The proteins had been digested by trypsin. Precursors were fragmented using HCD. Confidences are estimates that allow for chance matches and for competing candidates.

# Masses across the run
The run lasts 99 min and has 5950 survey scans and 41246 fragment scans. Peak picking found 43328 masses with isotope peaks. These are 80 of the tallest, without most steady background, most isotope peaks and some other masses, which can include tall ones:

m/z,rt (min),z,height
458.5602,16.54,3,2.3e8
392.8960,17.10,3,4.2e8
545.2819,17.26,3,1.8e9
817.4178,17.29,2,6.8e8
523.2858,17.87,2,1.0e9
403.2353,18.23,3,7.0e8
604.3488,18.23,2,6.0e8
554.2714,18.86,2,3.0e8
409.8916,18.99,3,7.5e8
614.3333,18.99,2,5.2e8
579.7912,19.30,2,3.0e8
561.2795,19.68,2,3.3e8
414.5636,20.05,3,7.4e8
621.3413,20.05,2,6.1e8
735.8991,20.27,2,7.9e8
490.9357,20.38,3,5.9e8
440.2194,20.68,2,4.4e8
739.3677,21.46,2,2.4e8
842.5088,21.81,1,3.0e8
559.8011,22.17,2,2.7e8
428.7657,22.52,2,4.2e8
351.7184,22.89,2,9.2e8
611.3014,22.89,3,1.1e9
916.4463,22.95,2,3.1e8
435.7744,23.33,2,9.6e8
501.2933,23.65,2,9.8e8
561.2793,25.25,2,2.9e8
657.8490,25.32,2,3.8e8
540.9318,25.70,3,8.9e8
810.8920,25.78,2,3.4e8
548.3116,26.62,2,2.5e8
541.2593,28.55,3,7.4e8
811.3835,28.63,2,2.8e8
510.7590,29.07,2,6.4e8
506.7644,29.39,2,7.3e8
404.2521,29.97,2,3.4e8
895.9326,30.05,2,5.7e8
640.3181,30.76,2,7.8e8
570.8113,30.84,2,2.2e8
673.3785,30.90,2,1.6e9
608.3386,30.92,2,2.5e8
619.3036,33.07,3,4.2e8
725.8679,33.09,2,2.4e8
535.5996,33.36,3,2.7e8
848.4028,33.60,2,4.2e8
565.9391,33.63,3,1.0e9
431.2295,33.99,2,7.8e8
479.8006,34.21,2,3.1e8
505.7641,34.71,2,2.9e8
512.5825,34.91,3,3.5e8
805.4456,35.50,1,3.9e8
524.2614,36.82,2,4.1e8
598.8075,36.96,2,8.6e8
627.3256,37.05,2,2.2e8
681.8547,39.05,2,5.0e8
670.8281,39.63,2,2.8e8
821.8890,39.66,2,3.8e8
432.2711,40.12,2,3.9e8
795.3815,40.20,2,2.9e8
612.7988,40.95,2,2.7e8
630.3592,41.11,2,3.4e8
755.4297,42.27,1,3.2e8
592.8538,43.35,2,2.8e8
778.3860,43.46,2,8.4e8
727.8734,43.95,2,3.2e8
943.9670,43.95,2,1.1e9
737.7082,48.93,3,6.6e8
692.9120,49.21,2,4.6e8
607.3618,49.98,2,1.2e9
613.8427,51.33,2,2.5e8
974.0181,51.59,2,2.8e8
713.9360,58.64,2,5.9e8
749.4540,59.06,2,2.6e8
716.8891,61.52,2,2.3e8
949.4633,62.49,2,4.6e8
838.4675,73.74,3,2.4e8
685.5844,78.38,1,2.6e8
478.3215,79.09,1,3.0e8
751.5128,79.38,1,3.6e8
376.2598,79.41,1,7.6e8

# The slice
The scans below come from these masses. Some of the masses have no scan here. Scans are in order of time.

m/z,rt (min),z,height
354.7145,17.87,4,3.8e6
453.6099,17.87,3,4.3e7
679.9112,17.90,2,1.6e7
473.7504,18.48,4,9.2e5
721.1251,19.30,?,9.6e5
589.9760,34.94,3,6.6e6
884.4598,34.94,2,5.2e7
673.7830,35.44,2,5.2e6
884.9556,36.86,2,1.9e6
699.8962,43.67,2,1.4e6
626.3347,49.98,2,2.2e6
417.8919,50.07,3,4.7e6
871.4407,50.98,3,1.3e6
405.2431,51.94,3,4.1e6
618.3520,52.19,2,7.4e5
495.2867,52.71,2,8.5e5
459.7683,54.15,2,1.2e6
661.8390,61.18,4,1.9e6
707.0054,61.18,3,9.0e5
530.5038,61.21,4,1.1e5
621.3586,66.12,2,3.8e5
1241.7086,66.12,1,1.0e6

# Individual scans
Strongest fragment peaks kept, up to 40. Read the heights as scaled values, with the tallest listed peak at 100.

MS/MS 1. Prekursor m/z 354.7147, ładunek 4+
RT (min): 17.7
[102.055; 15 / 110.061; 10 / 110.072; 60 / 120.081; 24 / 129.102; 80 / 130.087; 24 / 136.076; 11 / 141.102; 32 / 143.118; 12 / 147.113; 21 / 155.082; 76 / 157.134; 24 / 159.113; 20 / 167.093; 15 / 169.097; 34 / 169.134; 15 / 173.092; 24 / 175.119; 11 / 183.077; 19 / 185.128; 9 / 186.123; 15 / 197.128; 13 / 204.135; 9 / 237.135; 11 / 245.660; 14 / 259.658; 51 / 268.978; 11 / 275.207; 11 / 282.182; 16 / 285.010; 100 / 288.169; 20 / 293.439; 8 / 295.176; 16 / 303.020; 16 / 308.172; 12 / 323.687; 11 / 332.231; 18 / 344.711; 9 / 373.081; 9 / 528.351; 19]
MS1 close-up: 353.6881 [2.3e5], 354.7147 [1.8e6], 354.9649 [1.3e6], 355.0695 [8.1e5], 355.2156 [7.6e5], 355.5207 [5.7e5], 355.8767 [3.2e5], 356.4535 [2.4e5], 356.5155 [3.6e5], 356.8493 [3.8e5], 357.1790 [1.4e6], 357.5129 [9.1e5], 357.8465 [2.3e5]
Fragment annotation:
147.113: y1 +K
332.231: y2 +K[+57.0215]
528.351: y4 +PV
129.102: y1-H2O
130.087: y1-NH3
183.077: b2-H2O
102.055: a1
173.092: a2
282.182: int PAI
308.172: int VHA
110.072: Imm-H
Sequence: EAPAIVHAVPVK[+57.0215]K
Confidence in the match: 0.35
Alternatives: anything else (prob. 0.65)

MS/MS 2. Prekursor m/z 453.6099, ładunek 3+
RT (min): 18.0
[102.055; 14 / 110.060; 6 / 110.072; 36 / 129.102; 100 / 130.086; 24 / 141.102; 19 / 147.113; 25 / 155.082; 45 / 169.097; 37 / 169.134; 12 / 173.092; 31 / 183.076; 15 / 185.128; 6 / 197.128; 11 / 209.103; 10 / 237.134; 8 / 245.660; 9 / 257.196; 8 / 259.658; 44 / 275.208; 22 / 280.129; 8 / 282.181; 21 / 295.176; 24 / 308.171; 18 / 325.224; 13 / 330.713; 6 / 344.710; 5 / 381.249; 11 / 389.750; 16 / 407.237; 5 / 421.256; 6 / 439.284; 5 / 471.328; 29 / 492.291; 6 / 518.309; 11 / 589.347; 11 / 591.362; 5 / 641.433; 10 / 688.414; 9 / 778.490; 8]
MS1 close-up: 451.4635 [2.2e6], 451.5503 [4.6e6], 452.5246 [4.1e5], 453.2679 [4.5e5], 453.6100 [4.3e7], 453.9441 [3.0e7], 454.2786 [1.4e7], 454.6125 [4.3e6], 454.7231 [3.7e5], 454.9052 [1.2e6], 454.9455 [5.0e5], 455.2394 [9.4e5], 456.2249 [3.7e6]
Fragment annotation:
147.113: y1 +K
275.208: y2 +K
471.328: y4 +PV
641.433: y6 +AV
778.490: y7 +H
389.750: y7^2+
439.284: y8^2+ +V
129.102: y1-H2O
130.086: y1-NH3
257.196: y2-H2O
183.076: b2-H2O
280.129: b3-H2O
102.055: a1
173.092: a2
282.181: int PAI
308.171: int VHA
325.224: int PVK
381.249: int PAIV
407.237: int VHAV
421.256: int AIVH
518.309: int PAIVH
589.347: int PAIVHA
110.072: Imm-H
Sequence: EAPAIVHAVPVKK
Confidence in the match: 0.99

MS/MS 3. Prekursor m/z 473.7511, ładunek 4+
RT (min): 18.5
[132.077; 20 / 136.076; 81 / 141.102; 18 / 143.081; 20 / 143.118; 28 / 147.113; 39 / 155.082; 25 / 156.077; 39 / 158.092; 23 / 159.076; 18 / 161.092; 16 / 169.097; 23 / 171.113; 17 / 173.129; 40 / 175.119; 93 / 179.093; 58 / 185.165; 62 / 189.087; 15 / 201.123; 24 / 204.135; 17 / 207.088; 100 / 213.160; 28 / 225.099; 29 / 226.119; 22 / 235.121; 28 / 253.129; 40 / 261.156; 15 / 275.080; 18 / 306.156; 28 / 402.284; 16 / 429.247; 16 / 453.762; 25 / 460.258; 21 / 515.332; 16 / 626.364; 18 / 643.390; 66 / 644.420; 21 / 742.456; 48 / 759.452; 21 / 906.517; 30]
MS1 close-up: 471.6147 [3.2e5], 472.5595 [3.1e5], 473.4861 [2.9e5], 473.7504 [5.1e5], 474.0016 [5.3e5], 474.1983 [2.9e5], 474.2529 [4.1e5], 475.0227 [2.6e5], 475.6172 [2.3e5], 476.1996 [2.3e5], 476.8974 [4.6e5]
Fragment annotation:
147.113: y1 +K
402.284: y3 +VR
644.420: y5 +NK
759.452: y6 +D
906.517: y7 +F
453.762: y7^2+
213.160: b2 +IV
185.165: a2
Sequence: IVNC[+57.0215]QGNTVFDNKVRK
Confidence in the match: 0.90

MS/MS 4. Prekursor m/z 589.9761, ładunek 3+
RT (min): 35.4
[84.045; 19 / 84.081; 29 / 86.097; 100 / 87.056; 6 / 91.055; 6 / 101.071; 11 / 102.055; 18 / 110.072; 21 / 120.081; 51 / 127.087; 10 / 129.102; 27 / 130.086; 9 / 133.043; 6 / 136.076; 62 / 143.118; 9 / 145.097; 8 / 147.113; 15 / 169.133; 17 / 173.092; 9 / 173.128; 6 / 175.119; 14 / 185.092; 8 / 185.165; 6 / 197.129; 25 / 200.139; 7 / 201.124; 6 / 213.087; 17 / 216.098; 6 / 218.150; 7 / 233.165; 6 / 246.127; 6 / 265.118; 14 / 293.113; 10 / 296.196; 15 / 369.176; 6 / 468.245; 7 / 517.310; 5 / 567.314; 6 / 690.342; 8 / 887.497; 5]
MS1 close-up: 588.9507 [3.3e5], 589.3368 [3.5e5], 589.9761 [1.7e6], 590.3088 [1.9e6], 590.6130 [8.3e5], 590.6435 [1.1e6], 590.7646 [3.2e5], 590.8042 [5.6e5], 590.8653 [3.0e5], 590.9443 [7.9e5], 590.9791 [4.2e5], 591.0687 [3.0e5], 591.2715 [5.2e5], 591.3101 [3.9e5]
Fragment annotation:
147.113: y1 +K
218.150: y2 +A
690.342: y6
369.176: b4
468.245: b5 +V
567.314: b6 +V
130.086: y1-NH3
200.139: y2-H2O
201.124: y2-NH3
129.102: a2
296.196: int PVV
84.045: Imm-E-H2O
84.081: Imm-K-NH3
86.097: Imm-L/I
87.056: Imm-N
101.071: Imm-Q
102.055: Imm-E
Sequence: VGDPVVISPDVTNEQAK
Confidence in the match: 0.90

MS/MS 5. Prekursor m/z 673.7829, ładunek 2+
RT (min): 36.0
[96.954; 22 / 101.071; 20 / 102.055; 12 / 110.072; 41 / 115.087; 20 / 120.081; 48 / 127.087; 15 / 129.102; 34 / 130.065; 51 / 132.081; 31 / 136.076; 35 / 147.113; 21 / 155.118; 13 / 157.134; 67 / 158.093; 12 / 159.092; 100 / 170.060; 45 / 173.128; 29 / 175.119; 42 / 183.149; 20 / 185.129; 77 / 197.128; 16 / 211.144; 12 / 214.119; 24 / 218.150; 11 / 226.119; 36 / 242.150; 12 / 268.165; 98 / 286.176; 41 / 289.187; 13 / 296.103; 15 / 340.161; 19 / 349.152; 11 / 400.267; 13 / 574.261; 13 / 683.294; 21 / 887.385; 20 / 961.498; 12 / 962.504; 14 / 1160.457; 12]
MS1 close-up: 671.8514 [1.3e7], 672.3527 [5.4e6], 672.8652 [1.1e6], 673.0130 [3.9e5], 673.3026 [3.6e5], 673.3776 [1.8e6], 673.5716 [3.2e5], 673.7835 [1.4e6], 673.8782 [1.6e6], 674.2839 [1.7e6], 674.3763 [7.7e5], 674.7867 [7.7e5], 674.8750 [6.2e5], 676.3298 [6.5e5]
Fragment annotation:
175.119: y1 +R
683.294: y5
887.385: y7 +GF
1160.457: y10 +GSE
158.093: y1-NH3
349.152: int GQY
101.071: Imm-Q
102.055: Imm-E
120.081: Imm-F
136.076: Imm-Y
159.092: Imm-W
Sequence: WGSEGFGQYC[+57.0215]R
Confidence in the match: 0.90

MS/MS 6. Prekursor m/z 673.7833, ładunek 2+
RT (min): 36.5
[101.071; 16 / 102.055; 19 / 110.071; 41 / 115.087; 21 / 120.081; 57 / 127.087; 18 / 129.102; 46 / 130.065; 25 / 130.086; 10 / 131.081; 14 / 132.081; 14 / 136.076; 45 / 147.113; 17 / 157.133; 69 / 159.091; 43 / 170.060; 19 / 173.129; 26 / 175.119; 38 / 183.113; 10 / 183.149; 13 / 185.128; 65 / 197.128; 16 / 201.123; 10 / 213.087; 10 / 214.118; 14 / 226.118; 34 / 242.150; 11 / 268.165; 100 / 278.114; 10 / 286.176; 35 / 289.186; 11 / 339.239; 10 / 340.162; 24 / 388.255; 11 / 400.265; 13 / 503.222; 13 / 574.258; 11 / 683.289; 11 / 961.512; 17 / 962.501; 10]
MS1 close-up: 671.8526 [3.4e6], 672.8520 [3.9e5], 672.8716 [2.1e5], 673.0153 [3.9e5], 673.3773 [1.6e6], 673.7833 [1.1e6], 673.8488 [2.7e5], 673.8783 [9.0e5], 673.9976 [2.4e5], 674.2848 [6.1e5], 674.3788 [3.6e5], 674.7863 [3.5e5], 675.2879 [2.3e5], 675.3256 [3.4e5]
Fragment annotation:
175.119: y1 +R
683.289: y5
101.071: Imm-Q
102.055: Imm-E
120.081: Imm-F
136.076: Imm-Y
159.091: Imm-W
Sequence: WGSEGFGQYC[+57.0215]R
Confidence in the match: 0.60
Alternatives: anything else (prob. 0.40)

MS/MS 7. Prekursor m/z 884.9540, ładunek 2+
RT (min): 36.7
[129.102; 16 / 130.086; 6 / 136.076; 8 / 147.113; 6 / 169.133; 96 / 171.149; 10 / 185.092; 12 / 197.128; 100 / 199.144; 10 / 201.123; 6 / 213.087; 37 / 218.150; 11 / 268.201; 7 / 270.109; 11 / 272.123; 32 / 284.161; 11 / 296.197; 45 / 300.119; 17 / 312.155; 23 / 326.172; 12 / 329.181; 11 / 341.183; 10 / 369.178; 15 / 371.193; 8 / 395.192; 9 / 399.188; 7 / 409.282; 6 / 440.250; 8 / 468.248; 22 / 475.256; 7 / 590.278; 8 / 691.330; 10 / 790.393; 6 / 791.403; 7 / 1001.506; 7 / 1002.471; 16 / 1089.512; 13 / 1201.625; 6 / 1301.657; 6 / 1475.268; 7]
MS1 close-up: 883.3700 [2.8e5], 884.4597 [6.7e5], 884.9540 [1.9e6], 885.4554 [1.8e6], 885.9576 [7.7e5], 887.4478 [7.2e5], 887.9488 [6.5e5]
Compared with scan 4, this peptide measures about 0.99 Da heavier. The peaks in common include that scan's b4, b5, y1 and y2. Shifted by that mass: scan 4's y6 to 691.330.
Fragment annotation:
147.113: y1 +K
218.150: y2 +A
475.256: y4 +EQ
590.278: y5 +N[+0.9840]
691.330: y6 +T
790.393: y7 +V
1002.471: y9 +PD
1089.512: y10 +S
1301.657: y12 +VI
272.123: b3 +VGD
369.178: b4 +P
468.248: b5 +V
130.086: y1-NH3
201.123: y2-NH3
329.181: y3-NH3
129.102: a2
341.183: a4
440.250: a5
270.109: int GDP
296.197: int PVV
300.119: int SPD
312.155: int DPV
399.188: int SPDV
409.282: int PVVI
Sequence: VGDPVVISPDVTN[+0.9840]EQAK
Confidence in the match: 0.85
Alternatives: VGDPVVISPDVTNEQ[+0.9840]AK (prob. 0.10)
Same sequence; the site is what is uncertain.

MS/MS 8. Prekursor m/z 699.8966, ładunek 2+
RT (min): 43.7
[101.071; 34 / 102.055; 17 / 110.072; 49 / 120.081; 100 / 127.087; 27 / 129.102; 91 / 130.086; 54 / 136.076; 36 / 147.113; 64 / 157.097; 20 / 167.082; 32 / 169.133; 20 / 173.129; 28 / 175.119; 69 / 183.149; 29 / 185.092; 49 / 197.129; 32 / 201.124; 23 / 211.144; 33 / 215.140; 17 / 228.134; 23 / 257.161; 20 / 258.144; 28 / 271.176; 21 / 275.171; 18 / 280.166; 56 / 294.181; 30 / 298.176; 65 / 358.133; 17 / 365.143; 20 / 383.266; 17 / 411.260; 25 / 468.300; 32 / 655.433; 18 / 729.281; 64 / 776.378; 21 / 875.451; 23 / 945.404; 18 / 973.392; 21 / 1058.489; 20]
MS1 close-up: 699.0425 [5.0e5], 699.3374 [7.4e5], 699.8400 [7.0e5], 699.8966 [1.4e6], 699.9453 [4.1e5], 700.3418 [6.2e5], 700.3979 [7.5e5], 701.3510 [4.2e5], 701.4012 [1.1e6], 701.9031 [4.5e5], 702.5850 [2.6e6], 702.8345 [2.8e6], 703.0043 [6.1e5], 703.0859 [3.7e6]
Fragment annotation:
147.113: y1 +K
275.171: y2 +Q
776.378: y7
875.451: y8 +V
211.144: b2 +LP
298.176: b3 +S
411.260: b4 +I
129.102: y1-H2O
130.086: y1-NH3
257.161: y2-H2O
258.144: y2-NH3
280.166: b3-H2O
183.149: a2
383.266: a4
101.071: Imm-Q
102.055: Imm-E
Sequence: LPSILVDEASVQK
Confidence in the match: 0.99

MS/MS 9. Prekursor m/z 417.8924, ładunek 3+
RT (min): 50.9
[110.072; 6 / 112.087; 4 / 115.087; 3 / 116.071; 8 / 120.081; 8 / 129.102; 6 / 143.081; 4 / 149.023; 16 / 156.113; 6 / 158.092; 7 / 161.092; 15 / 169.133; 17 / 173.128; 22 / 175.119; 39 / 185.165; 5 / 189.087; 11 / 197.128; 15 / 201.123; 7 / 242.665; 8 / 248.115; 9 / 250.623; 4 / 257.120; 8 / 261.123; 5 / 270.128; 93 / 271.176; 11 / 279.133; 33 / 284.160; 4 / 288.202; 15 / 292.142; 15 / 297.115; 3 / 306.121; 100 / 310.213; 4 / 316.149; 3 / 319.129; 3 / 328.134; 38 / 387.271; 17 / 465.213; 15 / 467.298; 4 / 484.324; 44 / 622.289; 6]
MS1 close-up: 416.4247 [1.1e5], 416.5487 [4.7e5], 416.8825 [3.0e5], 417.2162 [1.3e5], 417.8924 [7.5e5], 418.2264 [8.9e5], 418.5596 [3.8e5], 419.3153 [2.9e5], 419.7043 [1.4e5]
Fragment annotation:
175.119: y1 +R
288.202: y2 +L
387.271: y3 +V
484.324: y4 +P
242.665: y4^2+
201.123: b2 +TV
158.092: y1-NH3
271.176: y2-NH3
467.298: y4-NH3
284.160: b3-H2O
173.128: a2
310.213: int LPV
112.087: Imm-R-NH3
Sequence: TVTSLDLPVLR, carrying a calcium ion in place of two protons (+37.947 Da) at an undetermined site
Confidence in the match: 0.90

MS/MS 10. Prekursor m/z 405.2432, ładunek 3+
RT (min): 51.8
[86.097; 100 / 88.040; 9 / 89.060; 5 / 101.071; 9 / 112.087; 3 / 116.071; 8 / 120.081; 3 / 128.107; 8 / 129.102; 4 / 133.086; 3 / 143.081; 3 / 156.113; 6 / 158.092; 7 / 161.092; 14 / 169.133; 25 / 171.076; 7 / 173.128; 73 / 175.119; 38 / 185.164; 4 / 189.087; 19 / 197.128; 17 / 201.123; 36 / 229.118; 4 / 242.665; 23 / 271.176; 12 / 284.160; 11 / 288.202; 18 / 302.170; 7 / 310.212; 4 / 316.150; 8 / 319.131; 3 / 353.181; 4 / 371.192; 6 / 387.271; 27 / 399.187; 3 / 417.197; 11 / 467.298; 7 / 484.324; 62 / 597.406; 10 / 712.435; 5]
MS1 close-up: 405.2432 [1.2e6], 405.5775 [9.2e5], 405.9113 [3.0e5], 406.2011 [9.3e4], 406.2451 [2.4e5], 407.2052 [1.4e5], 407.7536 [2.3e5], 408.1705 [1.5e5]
Compared with scan 9, the neutral mass is about 37.95 Da lighter. The peaks in common include that scan's b2, y1, y2, y3, y4 and y4^2+.
Fragment annotation:
175.119: y1 +R
288.202: y2 +L
387.271: y3 +V
484.324: y4 +P
242.665: y4^2+
597.406: y5 +L
712.435: y6 +D
201.123: b2 +TV
302.170: b3 +T
158.092: y1-NH3
271.176: y2-NH3
467.298: y4-NH3
284.160: b3-H2O
371.192: b4-H2O
173.128: a2
161.092: int TS-CO
169.133: int PV-CO
171.076: int TS-H2O
189.087: int TS
197.128: int PV
229.118: int LD
310.212: int LPV
316.150: int SLD
417.197: int TSLD
86.097: Imm-L/I
88.040: Imm-D
112.087: Imm-R-NH3
Sequence: TVTSLDLPVLR
Confidence in the match: 0.99

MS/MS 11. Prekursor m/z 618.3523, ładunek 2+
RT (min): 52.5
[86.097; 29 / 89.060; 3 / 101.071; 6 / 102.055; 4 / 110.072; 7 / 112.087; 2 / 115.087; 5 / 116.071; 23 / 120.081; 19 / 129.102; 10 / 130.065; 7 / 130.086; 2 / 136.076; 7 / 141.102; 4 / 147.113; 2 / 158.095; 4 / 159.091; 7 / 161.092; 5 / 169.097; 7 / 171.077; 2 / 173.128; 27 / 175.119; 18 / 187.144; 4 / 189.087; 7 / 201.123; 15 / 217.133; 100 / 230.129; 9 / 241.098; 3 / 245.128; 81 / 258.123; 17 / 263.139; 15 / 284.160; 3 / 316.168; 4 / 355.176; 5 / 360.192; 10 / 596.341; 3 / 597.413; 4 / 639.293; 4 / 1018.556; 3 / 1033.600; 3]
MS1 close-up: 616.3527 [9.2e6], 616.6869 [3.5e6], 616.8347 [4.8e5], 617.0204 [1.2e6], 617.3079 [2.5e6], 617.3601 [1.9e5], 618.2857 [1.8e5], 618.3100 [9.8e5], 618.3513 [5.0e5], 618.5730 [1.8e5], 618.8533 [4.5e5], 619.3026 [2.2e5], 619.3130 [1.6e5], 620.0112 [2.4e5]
Fragment annotation:
175.119: y1 +R
597.413: y5
201.123: b2 +TV
639.293: b6
158.095: y1-NH3
1018.556: y9-NH3
284.160: b3-H2O
173.128: a2
86.097: Imm-L/I
112.087: Imm-R-NH3
Sequence: TVTSLDLPVLR with a sodium ion in place of a proton (+21.982 Da) (unlocalised)
Confidence in the match: 0.40
Alternatives: anything else (prob. 0.60)

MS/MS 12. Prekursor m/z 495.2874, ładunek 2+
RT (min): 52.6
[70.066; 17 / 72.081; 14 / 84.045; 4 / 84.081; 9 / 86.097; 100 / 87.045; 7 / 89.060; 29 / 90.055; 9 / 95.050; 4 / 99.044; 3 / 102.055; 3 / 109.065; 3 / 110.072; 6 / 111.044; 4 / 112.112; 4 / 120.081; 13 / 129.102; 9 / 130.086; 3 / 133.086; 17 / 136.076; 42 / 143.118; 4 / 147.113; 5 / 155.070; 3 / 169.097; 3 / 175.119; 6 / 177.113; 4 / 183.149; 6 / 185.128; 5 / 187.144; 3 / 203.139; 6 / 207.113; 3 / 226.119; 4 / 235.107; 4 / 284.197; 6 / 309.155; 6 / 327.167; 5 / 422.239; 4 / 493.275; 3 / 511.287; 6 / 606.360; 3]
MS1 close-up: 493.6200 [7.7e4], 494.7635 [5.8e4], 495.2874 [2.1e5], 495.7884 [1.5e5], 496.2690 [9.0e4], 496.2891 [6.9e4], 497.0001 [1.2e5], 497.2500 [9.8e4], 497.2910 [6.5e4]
Fragment annotation:
90.055: y1 +A
203.139: y2 +L
185.128: y2-H2O
422.239: b5-H2O
606.360: b7-H2O
183.149: a2
169.097: int PA
207.113: int AY-CO
226.119: int PAG
235.107: int AY
327.167: int PAGT
511.287: int PAGTIA
70.066: Imm-P
86.097: Imm-L/I
136.076: Imm-Y
Sequence: LPAGTIAYLA
Confidence in the match: 0.40
Alternatives: anything else (prob. 0.60)

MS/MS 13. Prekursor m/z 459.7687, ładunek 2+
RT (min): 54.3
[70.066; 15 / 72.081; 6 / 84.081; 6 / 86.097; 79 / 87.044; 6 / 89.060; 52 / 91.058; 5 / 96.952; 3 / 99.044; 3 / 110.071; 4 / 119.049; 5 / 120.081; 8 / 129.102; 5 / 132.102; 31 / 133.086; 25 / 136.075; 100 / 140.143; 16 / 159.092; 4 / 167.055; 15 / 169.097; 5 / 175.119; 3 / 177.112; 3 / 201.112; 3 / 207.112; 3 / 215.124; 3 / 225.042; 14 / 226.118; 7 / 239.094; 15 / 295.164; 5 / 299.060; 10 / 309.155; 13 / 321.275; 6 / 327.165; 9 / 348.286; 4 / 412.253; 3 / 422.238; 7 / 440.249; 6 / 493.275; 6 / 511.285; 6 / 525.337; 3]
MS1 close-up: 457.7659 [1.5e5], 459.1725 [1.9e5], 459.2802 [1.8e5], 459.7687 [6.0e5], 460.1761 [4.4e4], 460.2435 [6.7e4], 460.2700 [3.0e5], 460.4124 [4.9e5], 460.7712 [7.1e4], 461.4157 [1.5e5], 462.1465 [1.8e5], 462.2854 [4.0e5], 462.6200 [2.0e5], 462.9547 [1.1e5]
Fragment annotation:
132.102: y1 +L
295.164: y2 +Y
440.249: b5
422.238: b5-H2O
412.253: a5
169.097: int PA
226.118: int PAG
327.165: int PAGT
511.285: int PAGTIA
70.066: Imm-P
86.097: Imm-L/I
136.075: Imm-Y
Sequence: LPAGTIAYL
Confidence in the match: 0.45
Alternatives: anything else (prob. 0.55)

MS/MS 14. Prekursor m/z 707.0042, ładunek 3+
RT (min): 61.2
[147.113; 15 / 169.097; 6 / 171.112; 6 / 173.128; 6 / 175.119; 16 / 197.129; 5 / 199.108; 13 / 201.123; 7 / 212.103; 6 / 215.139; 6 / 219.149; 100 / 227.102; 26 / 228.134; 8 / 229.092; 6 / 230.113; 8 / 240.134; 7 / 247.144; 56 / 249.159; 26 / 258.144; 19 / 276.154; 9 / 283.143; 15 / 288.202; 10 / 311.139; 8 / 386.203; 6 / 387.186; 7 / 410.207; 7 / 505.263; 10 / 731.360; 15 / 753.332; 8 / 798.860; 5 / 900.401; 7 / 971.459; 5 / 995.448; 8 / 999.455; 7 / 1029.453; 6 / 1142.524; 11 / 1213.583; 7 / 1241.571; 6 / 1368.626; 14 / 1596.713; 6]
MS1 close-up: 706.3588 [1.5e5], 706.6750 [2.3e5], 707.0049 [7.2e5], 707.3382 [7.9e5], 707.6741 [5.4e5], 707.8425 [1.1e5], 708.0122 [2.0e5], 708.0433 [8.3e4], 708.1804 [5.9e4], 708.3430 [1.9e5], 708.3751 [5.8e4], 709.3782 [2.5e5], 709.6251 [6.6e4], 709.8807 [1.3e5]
Fragment annotation:
147.113: y1 +K
276.154: y2 +E
505.263: y4 +TQ
731.360: y6 +PE
1029.453: y8 +E[+21.9819]F
1142.524: y9 +I
1368.626: y11 +PE
1596.713: y14 +GGN
798.860: y14^2+
247.144: b2 +VF
410.207: b3 +Y
1241.571: b11
258.144: y2-H2O
386.203: y3-H2O
387.186: y3-NH3
219.149: a2
1213.583: a11
171.112: int LG
199.108: int PE-CO
212.103: int NP
227.102: int PE
228.134: int LGG
229.092: int GGN
230.113: int TQ
283.143: int FY-CO
311.139: int FY
Sequence: VFYLGGNPEIEFPETQEK plus a sodium ion in place of a proton (+21.982 Da), site not determined
Confidence in the match: 0.90

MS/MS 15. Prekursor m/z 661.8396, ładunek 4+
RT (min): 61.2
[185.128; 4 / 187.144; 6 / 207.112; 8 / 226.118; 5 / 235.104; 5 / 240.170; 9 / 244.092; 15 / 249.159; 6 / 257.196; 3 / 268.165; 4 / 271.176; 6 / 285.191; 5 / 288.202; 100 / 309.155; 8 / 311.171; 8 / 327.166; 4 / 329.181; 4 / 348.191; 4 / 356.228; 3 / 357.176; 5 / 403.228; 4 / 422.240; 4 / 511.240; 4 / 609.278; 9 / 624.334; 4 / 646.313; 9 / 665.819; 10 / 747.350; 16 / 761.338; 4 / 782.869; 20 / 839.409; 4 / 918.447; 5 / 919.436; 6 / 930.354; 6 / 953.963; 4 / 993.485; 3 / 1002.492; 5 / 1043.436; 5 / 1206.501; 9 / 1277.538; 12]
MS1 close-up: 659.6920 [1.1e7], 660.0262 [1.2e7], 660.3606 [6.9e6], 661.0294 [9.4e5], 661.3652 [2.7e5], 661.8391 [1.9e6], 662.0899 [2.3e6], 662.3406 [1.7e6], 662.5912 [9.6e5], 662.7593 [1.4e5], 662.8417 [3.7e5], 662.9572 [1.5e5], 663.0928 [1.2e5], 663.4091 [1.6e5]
Fragment annotation: no assignments
Sequence: not identified

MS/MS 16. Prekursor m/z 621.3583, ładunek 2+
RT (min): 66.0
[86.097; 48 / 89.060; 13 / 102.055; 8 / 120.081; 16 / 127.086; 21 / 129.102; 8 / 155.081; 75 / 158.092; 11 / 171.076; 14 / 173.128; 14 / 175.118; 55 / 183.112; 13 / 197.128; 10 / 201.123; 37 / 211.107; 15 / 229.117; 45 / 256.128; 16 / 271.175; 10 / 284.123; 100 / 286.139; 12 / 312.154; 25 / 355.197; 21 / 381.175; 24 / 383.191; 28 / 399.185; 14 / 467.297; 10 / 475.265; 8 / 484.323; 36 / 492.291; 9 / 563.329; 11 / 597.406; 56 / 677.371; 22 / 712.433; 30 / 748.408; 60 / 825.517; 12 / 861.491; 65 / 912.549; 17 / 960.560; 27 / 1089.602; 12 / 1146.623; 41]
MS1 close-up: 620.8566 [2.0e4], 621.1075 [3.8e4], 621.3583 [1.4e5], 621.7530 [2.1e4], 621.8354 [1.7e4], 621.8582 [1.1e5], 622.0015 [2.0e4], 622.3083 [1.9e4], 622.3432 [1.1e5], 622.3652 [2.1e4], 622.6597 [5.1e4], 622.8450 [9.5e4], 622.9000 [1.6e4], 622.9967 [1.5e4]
Against scan 10, the neutral mass is about 27.99 Da heavier. Shared peaks include that scan's y1, y4, y5 and y6. Moved by the same mass: scan 10's b2 to 229.117.
Fragment annotation:
175.118: y1 +R
484.323: y4 +PVL
597.406: y5 +L
712.433: y6 +D
825.517: y7 +L
912.549: y8 +S
229.117: b2 +[+27.9949]-TV
158.092: y1-NH3
271.175: y2-NH3
467.297: y4-NH3
211.107: b2-H2O
312.154: b3-H2O
399.185: b4-H2O
102.055: a1
201.123: a2
197.128: int PV
86.097: Imm-L/I
Sequence: [+27.9949]-TVTSLDLPVLR
Confidence in the match: 0.85
Alternatives: anything else (prob. 0.15)

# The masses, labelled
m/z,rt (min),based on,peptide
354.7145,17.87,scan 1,EAPAIVHAVPVK[+57.0215]K (only a guess)
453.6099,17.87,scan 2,EAPAIVHAVPVKK
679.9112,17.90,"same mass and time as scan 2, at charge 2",EAPAIVHAVPVKK
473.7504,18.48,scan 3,IVNC[+57.0215]QGNTVFDNKVRK
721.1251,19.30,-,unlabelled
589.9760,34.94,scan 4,VGDPVVISPDVTNEQAK
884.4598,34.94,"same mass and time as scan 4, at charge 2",VGDPVVISPDVTNEQAK
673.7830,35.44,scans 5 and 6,WGSEGFGQYC[+57.0215]R
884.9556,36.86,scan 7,VGDPVVISPDVTN[+0.9840]EQAK (site uncertain)
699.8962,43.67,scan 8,LPSILVDEASVQK
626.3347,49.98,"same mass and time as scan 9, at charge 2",TVTSLDLPVLR with a calcium ion in place of two protons (+37.947 Da); the site is not settled
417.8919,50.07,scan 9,"TVTSLDLPVLR, carrying a calcium ion in place of two protons (+37.947 Da) at an undetermined site"
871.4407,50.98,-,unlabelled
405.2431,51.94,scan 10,TVTSLDLPVLR
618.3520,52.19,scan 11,"TVTSLDLPVLR, carrying a sodium ion in place of a proton (+21.982 Da) at an undetermined site (only a guess)"
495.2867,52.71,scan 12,LPAGTIAYLA (only a guess)
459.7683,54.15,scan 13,LPAGTIAYL (only a guess)
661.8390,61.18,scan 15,unlabelled
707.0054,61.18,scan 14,VFYLGGNPEIEFPETQEK + a sodium ion in place of a proton (+21.982 Da) (site open)
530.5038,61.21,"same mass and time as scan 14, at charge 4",VFYLGGNPEIEFPETQEK + a sodium ion in place of a proton (+21.982 Da) (site open)
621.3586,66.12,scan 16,[+27.9949]-TVTSLDLPVLR
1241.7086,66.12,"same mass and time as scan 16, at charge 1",[+27.9949]-TVTSLDLPVLR